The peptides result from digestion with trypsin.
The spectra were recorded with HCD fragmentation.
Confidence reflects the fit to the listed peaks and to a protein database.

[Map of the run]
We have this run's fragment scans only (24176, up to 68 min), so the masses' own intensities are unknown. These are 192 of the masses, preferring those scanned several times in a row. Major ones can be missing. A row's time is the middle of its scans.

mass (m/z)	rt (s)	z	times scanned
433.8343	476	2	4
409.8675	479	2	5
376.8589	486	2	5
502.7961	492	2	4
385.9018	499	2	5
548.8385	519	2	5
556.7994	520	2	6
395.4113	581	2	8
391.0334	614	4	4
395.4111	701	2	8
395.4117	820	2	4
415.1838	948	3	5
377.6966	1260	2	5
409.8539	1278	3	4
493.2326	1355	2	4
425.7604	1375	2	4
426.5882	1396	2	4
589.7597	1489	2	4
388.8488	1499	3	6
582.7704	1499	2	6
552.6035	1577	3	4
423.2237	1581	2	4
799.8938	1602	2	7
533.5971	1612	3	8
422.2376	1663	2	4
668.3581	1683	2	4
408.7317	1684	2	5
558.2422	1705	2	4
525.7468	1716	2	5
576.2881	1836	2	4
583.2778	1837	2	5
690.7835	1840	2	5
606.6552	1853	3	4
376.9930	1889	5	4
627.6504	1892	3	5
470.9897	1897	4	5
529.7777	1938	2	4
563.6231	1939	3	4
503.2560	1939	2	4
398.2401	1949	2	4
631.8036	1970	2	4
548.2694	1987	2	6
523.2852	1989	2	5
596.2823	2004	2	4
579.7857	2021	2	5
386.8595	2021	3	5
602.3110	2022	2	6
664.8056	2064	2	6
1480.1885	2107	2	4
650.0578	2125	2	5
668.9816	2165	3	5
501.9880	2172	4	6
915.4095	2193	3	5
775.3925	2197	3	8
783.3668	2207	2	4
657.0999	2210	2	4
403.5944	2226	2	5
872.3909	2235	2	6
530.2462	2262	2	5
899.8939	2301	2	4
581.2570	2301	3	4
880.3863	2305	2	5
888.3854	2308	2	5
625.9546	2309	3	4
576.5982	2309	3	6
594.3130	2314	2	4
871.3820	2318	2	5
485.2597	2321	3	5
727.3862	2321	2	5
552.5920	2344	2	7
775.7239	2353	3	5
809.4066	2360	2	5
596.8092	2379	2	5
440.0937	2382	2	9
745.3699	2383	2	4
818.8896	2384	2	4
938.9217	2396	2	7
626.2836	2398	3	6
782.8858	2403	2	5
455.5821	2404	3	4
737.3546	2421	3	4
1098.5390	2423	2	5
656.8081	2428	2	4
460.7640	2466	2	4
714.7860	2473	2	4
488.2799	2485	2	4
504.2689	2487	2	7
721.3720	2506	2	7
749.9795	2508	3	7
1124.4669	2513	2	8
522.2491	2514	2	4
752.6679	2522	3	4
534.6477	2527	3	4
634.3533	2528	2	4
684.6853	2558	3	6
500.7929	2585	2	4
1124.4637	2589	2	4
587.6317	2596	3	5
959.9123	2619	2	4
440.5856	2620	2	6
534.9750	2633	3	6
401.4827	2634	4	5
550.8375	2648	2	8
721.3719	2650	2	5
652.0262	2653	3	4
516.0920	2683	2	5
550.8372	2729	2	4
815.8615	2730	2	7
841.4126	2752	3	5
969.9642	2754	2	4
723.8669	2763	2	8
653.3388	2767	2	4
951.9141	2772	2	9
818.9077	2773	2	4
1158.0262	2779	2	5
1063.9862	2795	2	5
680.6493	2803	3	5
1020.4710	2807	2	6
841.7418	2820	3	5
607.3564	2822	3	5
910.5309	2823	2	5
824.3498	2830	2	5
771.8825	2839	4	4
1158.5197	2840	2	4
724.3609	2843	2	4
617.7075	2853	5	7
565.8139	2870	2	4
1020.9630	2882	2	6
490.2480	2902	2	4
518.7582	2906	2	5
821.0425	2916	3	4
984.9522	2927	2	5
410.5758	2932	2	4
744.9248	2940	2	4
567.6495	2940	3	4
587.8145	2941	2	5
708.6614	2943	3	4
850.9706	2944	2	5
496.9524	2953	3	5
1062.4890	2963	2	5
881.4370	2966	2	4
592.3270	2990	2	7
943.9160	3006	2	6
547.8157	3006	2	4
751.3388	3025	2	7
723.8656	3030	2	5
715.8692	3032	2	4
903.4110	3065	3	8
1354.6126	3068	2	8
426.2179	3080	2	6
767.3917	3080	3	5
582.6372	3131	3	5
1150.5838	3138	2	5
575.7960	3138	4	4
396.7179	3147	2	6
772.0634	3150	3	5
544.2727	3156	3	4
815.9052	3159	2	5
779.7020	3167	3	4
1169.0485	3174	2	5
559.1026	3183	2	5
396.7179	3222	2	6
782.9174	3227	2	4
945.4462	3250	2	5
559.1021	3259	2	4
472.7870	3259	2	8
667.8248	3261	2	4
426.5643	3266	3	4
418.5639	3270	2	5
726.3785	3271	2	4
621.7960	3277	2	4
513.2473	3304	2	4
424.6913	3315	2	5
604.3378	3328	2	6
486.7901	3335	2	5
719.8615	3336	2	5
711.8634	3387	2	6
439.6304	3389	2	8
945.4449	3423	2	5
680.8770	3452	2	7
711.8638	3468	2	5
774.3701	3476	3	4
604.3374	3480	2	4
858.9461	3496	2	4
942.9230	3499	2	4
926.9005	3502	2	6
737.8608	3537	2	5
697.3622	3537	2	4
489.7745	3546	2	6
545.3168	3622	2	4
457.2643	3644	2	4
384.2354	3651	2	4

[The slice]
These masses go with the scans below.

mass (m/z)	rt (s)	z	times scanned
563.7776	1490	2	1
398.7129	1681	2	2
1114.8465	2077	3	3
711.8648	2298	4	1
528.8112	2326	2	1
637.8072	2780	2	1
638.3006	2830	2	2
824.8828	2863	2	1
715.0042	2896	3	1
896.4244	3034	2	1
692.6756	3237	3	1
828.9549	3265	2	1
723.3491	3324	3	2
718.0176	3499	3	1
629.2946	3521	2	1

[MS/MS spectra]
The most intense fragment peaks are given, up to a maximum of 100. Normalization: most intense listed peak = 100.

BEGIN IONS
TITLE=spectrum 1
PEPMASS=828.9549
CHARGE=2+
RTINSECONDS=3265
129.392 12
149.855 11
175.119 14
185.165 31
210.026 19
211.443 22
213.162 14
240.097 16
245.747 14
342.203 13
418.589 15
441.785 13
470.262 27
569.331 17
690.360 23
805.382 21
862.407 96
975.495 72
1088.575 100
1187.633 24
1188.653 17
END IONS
Fragment annotation:
- y1 +R, 175.119
- y5, 690.360
- y6 +D, 805.382
- y7 +G, 862.407
- y8 +I, 975.495
- y9 +L, 1088.575
- y10 +V, 1187.633
- b2 +VI, 213.162
- b3 +E, 342.203
- b4 +Q, 470.262
- b5 +V, 569.331
- a2, 185.165
First choice: VIEQVLIGDEC(+57.02)LIR (secure)

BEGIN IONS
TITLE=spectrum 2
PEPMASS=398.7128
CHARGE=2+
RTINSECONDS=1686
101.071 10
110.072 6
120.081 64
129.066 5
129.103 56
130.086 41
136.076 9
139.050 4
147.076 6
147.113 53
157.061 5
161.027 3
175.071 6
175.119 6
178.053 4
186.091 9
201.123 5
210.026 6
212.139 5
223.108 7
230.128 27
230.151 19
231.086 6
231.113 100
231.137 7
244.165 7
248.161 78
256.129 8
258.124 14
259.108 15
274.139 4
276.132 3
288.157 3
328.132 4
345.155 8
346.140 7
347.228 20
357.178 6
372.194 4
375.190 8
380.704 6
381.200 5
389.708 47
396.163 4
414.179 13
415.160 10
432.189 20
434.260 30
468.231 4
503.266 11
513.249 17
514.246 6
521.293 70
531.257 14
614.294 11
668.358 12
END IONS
Fragment annotation:
- y1 +K, 147.113
- y2 +T, 248.161
- y3 +V, 347.228
- y4 +S, 434.260
- y5 +S, 521.293
- y6 +F, 668.358
- b2 +QF, 276.132
- y1-H2O, 129.103
- y1-NH3, 130.086
- y2-H2O, 230.151
- y2-NH3, 231.137
- b2-H2O, 258.124
- b2-NH3, 259.108
- b3-H2O, 345.155
- b3-NH3, 346.140
- b4-H2O, 432.189
- b5-H2O, 531.257
- a1, 101.071
- parent-H2O 2+, 389.708
- int. SS-CO, 147.076
- int. SS-H2O, 157.061
- int. SS, 175.071
- int. VT, 201.123
- int. SSV-H2O, 256.129
- int. SSV, 274.139
- int. SVT, 288.157
- int. SSVT, 375.190
- immonium F, 120.081
First choice: QFSSVTK (secure)

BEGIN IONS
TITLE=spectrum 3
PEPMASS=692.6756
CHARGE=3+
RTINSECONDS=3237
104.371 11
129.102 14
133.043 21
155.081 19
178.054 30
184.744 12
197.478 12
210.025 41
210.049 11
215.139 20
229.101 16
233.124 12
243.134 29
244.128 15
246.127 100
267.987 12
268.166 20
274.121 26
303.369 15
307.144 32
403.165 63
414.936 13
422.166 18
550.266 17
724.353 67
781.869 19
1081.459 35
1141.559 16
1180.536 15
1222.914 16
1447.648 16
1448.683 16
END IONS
Fragment annotation:
- y2 +C(+57.02)K, 307.144
- y3 +D, 422.166
- y4 +K, 550.266
- y8, 1081.459
- y9 +V, 1180.536
- y12 2+ +PGL, 724.353
- b2 +C(+57.02)L, 274.121
- b3 +E, 403.165
- y1-H2O, 129.102
- a1, 133.043
- a2, 246.127
- int. PG, 155.081
- int. LE-CO, 215.139
- int. LE, 243.134
- int. KD, 244.128
- int. LPG, 268.166
First choice: C(+57.02)LEILPGLVC(+57.02)EEIKDC(+57.02)K (secure)

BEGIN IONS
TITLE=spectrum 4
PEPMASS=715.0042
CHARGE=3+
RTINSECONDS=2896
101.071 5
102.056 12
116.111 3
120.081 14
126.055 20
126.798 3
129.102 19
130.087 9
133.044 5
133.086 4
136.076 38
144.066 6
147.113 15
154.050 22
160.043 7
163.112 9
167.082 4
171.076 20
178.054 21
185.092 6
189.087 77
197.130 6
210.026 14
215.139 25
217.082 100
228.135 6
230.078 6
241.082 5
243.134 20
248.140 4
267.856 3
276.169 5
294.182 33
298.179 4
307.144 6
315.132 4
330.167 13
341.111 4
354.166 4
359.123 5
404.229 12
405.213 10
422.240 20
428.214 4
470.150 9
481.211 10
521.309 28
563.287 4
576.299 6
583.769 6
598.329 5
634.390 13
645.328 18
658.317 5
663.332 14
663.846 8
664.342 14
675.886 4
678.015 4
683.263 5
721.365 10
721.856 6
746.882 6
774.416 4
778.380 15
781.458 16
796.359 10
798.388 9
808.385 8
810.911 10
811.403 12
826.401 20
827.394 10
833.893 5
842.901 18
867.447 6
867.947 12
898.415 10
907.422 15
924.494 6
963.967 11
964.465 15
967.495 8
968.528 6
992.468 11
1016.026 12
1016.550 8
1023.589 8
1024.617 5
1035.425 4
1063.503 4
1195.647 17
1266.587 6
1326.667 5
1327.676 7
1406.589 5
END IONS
Fragment annotation:
- y1 +K, 147.113
- y2 +F, 294.182
- y3 +Q, 422.240
- y4 +V, 521.309
- y5 +I, 634.390
- y6 +F, 781.458
- y8 +NK, 1023.589
- y10 +GD, 1195.647
- y10 2+, 598.329
- y11 +M, 1326.667
- y11 2+, 663.846
- y12 2+ +D, 721.365
- y13 2+ +N, 778.380
- y14 2+ +E, 842.901
- y15 2+ +E, 907.422
- y16 2+ +L, 963.967
- b2 +SE, 217.082
- b3 +L, 330.167
- y1-H2O, 129.102
- y1-NH3, 130.087
- y2-H2O, 276.169
- y3-H2O, 404.229
- y3-NH3, 405.213
- y14-H2O 2+, 833.893
- y15-H2O 2+, 898.415
- a2, 189.087
- int. EL-CO, 215.139
- int. VQ, 228.135
- int. ND, 230.078
- int. EL, 243.134
- immonium Q, 101.071
- immonium E, 102.056
- immonium F, 120.081
- y16 2+ M+1, 964.465
- y11 M+1, 1327.676
First choice: SELEENDMGDNKFIVQFK (secure)

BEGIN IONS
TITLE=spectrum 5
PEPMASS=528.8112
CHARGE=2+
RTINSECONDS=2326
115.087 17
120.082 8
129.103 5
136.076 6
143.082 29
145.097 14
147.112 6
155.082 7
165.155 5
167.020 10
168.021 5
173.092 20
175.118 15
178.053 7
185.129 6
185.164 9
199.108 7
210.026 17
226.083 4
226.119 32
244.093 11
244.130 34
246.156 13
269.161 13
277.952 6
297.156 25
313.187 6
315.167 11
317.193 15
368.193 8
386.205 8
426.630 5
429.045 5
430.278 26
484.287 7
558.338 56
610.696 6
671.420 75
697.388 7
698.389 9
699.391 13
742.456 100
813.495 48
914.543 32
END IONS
Fragment annotation:
- y1 +R, 175.118
- y2 +A, 246.156
- y3 +A, 317.193
- y4 +L, 430.278
- y5 +Q, 558.338
- y6 +L, 671.420
- y7 +A, 742.456
- y8 +A, 813.495
- y9 +T, 914.543
- b2 +AA, 143.082
- b3 +T, 244.130
- b4 +A, 315.167
- b5 +A, 386.205
- y10-H2O 2+, 484.287
- b3-H2O, 226.119
- b4-H2O, 297.156
- b5-H2O, 368.193
- a2, 115.087
- int. AT-CO, 145.097
- int. AT-H2O, 155.082
- int. AT, 173.092
- int. AL, 185.129
- int. ALQ, 313.187
First choice: AATAALQLAAR (secure)

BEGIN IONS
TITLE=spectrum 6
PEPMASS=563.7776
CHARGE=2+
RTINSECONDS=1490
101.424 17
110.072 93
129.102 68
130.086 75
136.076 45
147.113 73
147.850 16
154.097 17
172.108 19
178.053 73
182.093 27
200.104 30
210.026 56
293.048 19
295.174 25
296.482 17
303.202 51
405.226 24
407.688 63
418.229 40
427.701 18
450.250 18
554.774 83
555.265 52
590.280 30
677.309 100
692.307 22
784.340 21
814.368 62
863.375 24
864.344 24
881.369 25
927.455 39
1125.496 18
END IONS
Fragment annotation:
- y1 +K, 147.113
- y3 +GV, 303.202
- y4 +D, 418.229
- y6 +GD, 590.280
- y7 +S, 677.309
- y8 +H, 814.368
- y8 2+, 407.688
- y9 +L, 927.455
- b2 +QA, 200.104
- b4 +LH, 450.250
- b9, 881.369
- y1-H2O, 129.102
- y1-NH3, 130.086
- b2-H2O, 182.093
- b3-H2O, 295.174
- b7-NH3, 692.307
- b9-H2O, 863.375
- b9-NH3, 864.344
- a2, 172.108
- parent-H2O 2+, 554.774
- parent-NH3 2+, 555.265
- immonium H, 110.072
First choice: QALHSGDDGVK (secure)

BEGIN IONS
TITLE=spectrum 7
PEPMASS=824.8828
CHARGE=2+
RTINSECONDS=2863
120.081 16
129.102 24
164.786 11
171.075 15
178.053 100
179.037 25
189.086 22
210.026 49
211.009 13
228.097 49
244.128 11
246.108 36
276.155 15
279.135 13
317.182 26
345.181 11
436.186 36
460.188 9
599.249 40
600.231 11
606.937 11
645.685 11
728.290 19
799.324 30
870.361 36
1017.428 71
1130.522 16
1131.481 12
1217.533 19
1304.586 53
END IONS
Fragment annotation:
- y2 +EK, 276.155
- y3 +C(+57.02), 436.186
- y4 +Y, 599.249
- y5 +E, 728.290
- y6 +A, 799.324
- y7 +A, 870.361
- y8 +F, 1017.428
- y9 +I, 1130.522
- y10 +S, 1217.533
- y11 +S, 1304.586
- b2 +TS, 189.086
- b3 +G, 246.108
- b4 +V, 345.181
- y1-H2O, 129.102
- b2-H2O, 171.075
- b3-H2O, 228.097
- a4, 317.182
- int. SGV, 244.128
- immonium F, 120.081
First choice: TSGVSSIFAAEYC(+57.02)EK (secure)

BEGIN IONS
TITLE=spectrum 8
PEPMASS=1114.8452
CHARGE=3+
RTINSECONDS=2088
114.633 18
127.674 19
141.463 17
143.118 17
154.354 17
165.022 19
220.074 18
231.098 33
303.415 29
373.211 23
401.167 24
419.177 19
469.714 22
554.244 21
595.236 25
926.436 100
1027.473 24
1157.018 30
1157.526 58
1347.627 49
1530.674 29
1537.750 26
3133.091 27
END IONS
Fragment annotation:
- y3 +PEK, 373.211
- y8, 926.436
- y14, 1530.674
- y21 2+, 1157.018
- y26 2+, 1347.627
- b2 +TE, 231.098
- b4 +ST, 419.177
- b4-H2O, 401.167
- int. PPEET, 554.244
- y21 2+ M+1, 1157.526
First choice: TESTETPAAAAPEKTPTEN(+0.98)GTTETPPEETPEK (uncertain)

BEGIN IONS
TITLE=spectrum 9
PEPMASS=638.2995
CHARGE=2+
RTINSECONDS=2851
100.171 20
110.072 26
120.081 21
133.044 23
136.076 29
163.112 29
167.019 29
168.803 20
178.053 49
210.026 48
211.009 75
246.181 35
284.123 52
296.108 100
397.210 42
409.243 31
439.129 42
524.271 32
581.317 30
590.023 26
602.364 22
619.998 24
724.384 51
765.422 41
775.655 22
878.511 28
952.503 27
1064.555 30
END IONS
Fragment annotation:
- y2 +VK, 246.181
- y3 +Y, 409.243
- y4 +N(+0.98), 524.271
- y6 +SL, 724.384
- y8 +DI, 952.503
- b3 +C(+57.02)YD, 439.129
- a1, 133.044
- a2, 296.108
- immonium Y, 136.076
First choice: C(+57.02)YDISLN(+0.98)YVK (secure)

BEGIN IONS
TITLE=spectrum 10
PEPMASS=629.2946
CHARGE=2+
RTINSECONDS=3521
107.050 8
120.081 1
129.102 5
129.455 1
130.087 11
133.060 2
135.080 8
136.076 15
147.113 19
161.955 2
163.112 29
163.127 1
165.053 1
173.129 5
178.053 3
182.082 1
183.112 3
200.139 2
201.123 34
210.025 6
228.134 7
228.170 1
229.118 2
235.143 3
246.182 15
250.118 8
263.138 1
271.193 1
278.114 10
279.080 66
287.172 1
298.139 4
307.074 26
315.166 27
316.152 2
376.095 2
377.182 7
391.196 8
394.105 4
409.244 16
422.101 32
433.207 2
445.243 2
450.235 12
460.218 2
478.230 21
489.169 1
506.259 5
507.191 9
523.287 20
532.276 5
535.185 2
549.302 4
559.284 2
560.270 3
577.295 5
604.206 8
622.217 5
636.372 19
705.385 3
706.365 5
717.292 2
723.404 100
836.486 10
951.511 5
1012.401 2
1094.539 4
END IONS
Fragment annotation:
- y1 +K, 147.113
- y2 +V, 246.182
- y3 +Y, 409.244
- y4 +N, 523.287
- y5 +L, 636.372
- y6 +S, 723.404
- y7 +I, 836.486
- y8 +D, 951.511
- b2 +C(+39.99)Y, 307.074
- b3 +D, 422.101
- b4 +I, 535.185
- b5 +S, 622.217
- b8 +LNY, 1012.401
- y1-H2O, 129.102
- y1-NH3, 130.087
- y2-H2O, 228.170
- y4-NH3, 506.259
- y6-H2O, 705.385
- b5-H2O, 604.206
- b6-H2O, 717.292
- a2, 279.080
- a3, 394.105
- a4, 507.191
- int. IS-CO, 173.129
- int. IS-H2O, 183.112
- int. LN-CO, 200.139
- int. IS, 201.123
- int. LN, 228.134
- int. DI, 229.118
- int. YV-CO, 235.143
- int. NY-CO, 250.118
- int. YV, 263.138
- int. NY, 278.114
- int. DIS-H2O, 298.139
- int. SLN, 315.166
- int. DIS, 316.152
- int. NYV, 377.182
- int. LNY, 391.196
- int. SLNY, 478.230
- immonium Y, 136.076
First choice: C(+39.99)YDISLNYVK (favoured)

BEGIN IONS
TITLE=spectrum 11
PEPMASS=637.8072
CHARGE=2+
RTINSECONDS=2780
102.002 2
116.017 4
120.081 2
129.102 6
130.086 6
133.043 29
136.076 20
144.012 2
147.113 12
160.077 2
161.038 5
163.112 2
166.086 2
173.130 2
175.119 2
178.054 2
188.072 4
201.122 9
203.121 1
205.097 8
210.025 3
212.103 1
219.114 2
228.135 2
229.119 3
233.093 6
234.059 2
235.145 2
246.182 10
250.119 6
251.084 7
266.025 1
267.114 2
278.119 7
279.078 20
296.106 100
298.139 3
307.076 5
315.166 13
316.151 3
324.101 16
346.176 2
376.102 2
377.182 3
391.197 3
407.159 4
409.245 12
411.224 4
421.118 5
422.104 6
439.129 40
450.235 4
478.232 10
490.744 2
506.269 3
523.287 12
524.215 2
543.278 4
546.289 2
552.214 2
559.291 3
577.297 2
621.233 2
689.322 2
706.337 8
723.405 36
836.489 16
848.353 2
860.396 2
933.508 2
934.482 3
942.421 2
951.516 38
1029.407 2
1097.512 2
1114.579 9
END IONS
Against scan 9, this peptide measures about 0.98 Da lighter. Recurring here: that scan's b3, y2 and y3. Shifted by that mass: that scan's y4 to 523.287, y6 to 723.405, y8 to 951.516.
Fragment annotation:
- y1 +K, 147.113
- y2 +V, 246.182
- y3 +Y, 409.245
- y4 +N, 523.287
- y6 +SL, 723.405
- y7 +I, 836.489
- y8 +D, 951.516
- y9 +Y, 1114.579
- b2 +C(+57.02)Y, 324.101
- b3 +D, 439.129
- b4 +I, 552.214
- y1-H2O, 129.102
- y1-NH3, 130.086
- y8-H2O, 933.508
- y8-NH3, 934.482
- b3-H2O, 421.118
- b5-H2O, 621.233
- a1, 133.043
- a2, 296.106
- a4, 524.215
- int. IS-CO, 173.130
- int. IS, 201.122
- int. LN, 228.135
- int. DI, 229.119
- int. DIS-H2O, 298.139
- int. SLN, 315.166
- int. DIS, 316.151
- int. NYV, 377.182
- int. LNY, 391.197
- int. SLNY, 478.232
- immonium Y, 136.076
First choice: C(+57.02)YDISLNYVK (secure)

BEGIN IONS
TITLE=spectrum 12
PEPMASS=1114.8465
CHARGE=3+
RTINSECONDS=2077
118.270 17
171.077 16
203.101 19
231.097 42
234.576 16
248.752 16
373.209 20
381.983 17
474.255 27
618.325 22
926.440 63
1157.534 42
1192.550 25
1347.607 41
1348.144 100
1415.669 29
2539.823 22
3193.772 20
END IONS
Fragment annotation:
- y3 +PEK, 373.209
- y4 +T, 474.255
- y8, 926.440
- y13, 1415.669
- y22 2+, 1192.550
- b2 +TE, 231.097
- a2, 203.101
First choice: TESTETPAAAAPEKTPTEN(+0.98)GTTETPPEETPEK (uncertain)

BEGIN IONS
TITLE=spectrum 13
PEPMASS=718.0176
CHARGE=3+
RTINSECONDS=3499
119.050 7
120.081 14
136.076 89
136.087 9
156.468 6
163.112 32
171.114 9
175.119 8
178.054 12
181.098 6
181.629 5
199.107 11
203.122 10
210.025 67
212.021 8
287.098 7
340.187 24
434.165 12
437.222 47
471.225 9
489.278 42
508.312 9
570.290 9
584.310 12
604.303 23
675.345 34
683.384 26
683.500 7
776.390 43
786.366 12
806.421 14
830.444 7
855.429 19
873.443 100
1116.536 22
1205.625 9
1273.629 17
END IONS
Fragment annotation:
- y1 +R, 175.119
- y5, 489.278
- y6 +D, 604.303
- y7 +A, 675.345
- y8 +T, 776.390
- y9 +P, 873.443
- y9 2+, 437.222
- b3 +LPE, 340.187
- b5 +LM, 584.310
- b6 +V, 683.384
- b7 +F, 830.444
- b10 +GND, 1116.536
- y9-H2O, 855.429
- int. PT-CO, 171.114
- int. PT-H2O, 181.098
- int. PT, 199.107
- int. GND, 287.098
- int. FGND, 434.165
- int. PELM, 471.225
- immonium F, 120.081
- immonium Y, 136.076
First choice: LPELMVFGNDYPTADGTGVR (secure)

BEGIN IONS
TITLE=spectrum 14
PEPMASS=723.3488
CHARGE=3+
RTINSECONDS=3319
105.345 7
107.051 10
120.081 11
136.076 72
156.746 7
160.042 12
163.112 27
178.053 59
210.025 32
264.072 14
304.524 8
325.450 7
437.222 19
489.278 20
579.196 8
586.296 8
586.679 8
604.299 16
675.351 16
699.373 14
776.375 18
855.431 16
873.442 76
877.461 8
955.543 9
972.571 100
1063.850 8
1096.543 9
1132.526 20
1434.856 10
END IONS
Against scan 13, this peptide measures about 15.99 Da heavier. Shared peaks include scan 13's y5, y6, y7, y8, y9 and y9 2+. Moved by the same mass: that scan's b6 to 699.373, b10 to 1132.526.
Fragment annotation:
- y5, 489.278
- y6 +D, 604.299
- y7 +A, 675.351
- y8 +T, 776.375
- y9 +P, 873.442
- y9 2+, 437.222
- b6, 699.373
- b10, 1132.526
- y6-H2O, 586.296
- y9-H2O, 855.431
- immonium F, 120.081
- immonium Y, 136.076
First choice: LPELM(+15.99)VFGNDYPTADGTGVR (probable)

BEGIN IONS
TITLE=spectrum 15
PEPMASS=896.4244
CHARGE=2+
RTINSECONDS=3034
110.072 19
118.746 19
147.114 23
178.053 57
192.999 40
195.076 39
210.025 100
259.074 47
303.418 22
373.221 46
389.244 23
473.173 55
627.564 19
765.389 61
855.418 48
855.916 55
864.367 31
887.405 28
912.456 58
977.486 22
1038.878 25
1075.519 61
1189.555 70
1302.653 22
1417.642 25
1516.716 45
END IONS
Fragment annotation:
- y3 +PTR, 373.221
- y7, 765.389
- y8 +F, 912.456
- y9 +Y, 1075.519
- y10 +N, 1189.555
- y11 +L, 1302.653
- y13 +VD, 1516.716
- b2-NH3, 259.074
- b4-NH3, 473.173
- parent-H2O 2+, 887.405
First choice: QM(+15.99)VDLNYFGTAYPTR (secure)

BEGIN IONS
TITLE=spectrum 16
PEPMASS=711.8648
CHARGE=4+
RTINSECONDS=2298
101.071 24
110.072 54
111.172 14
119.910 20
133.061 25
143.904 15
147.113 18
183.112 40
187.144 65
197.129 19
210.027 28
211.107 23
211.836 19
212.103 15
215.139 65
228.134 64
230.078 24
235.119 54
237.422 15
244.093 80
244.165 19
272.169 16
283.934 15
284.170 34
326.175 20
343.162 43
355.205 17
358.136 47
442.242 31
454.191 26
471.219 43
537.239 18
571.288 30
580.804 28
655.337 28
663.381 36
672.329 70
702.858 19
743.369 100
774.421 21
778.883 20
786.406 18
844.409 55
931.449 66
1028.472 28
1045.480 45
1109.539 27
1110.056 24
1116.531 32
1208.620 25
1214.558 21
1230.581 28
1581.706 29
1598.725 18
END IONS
Fragment annotation:
- y1 +K, 147.113
- y2 +H, 284.170
- y3 +A, 355.205
- y4 +S, 442.242
- y5 +E, 571.288
- y6 +T, 672.329
- y7 +A, 743.369
- y8 +T, 844.409
- y9 +S, 931.449
- y10 +N, 1045.480
- y11 +A, 1116.531
- y12 +N, 1230.581
- b2 +IN, 228.134
- b3 +D, 343.162
- b4 +Q, 471.219
- y10-NH3, 1028.472
- b2-NH3, 211.107
- b4-NH3, 454.191
- int. IT-CO, 187.144
- int. IT-H2O, 197.129
- int. PN, 212.103
- int. IT, 215.139
- int. ND, 230.078
- int. PH, 235.119
- int. DQ, 244.093
- int. NDQ, 358.136
- immonium Q, 101.071
- immonium H, 110.072
First choice: INDQITITPHIPNRNANSTATESAHK with an M+1 precursor (probable)

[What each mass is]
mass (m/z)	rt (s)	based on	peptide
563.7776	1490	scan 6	QALHSGDDGVK
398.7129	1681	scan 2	QFSSVTK
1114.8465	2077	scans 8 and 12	TESTETPAAAAPEKTPTEN(+0.98)GTTETPPEETPEK (uncertain)
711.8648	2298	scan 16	INDQITITPHIPNRNANSTATESAHK with an M+1 precursor
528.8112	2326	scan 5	AATAALQLAAR
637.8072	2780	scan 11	C(+57.02)YDISLNYVK
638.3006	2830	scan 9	C(+57.02)YDISLN(+0.98)YVK
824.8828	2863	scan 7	TSGVSSIFAAEYC(+57.02)EK
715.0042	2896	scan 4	SELEENDMGDNKFIVQFK
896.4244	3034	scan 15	QM(+15.99)VDLNYFGTAYPTR
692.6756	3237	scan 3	C(+57.02)LEILPGLVC(+57.02)EEIKDC(+57.02)K
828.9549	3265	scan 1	VIEQVLIGDEC(+57.02)LIR
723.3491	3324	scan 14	LPELM(+15.99)VFGNDYPTADGTGVR
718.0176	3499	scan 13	LPELMVFGNDYPTADGTGVR
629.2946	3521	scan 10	C(+39.99)YDISLNYVK (uncertain)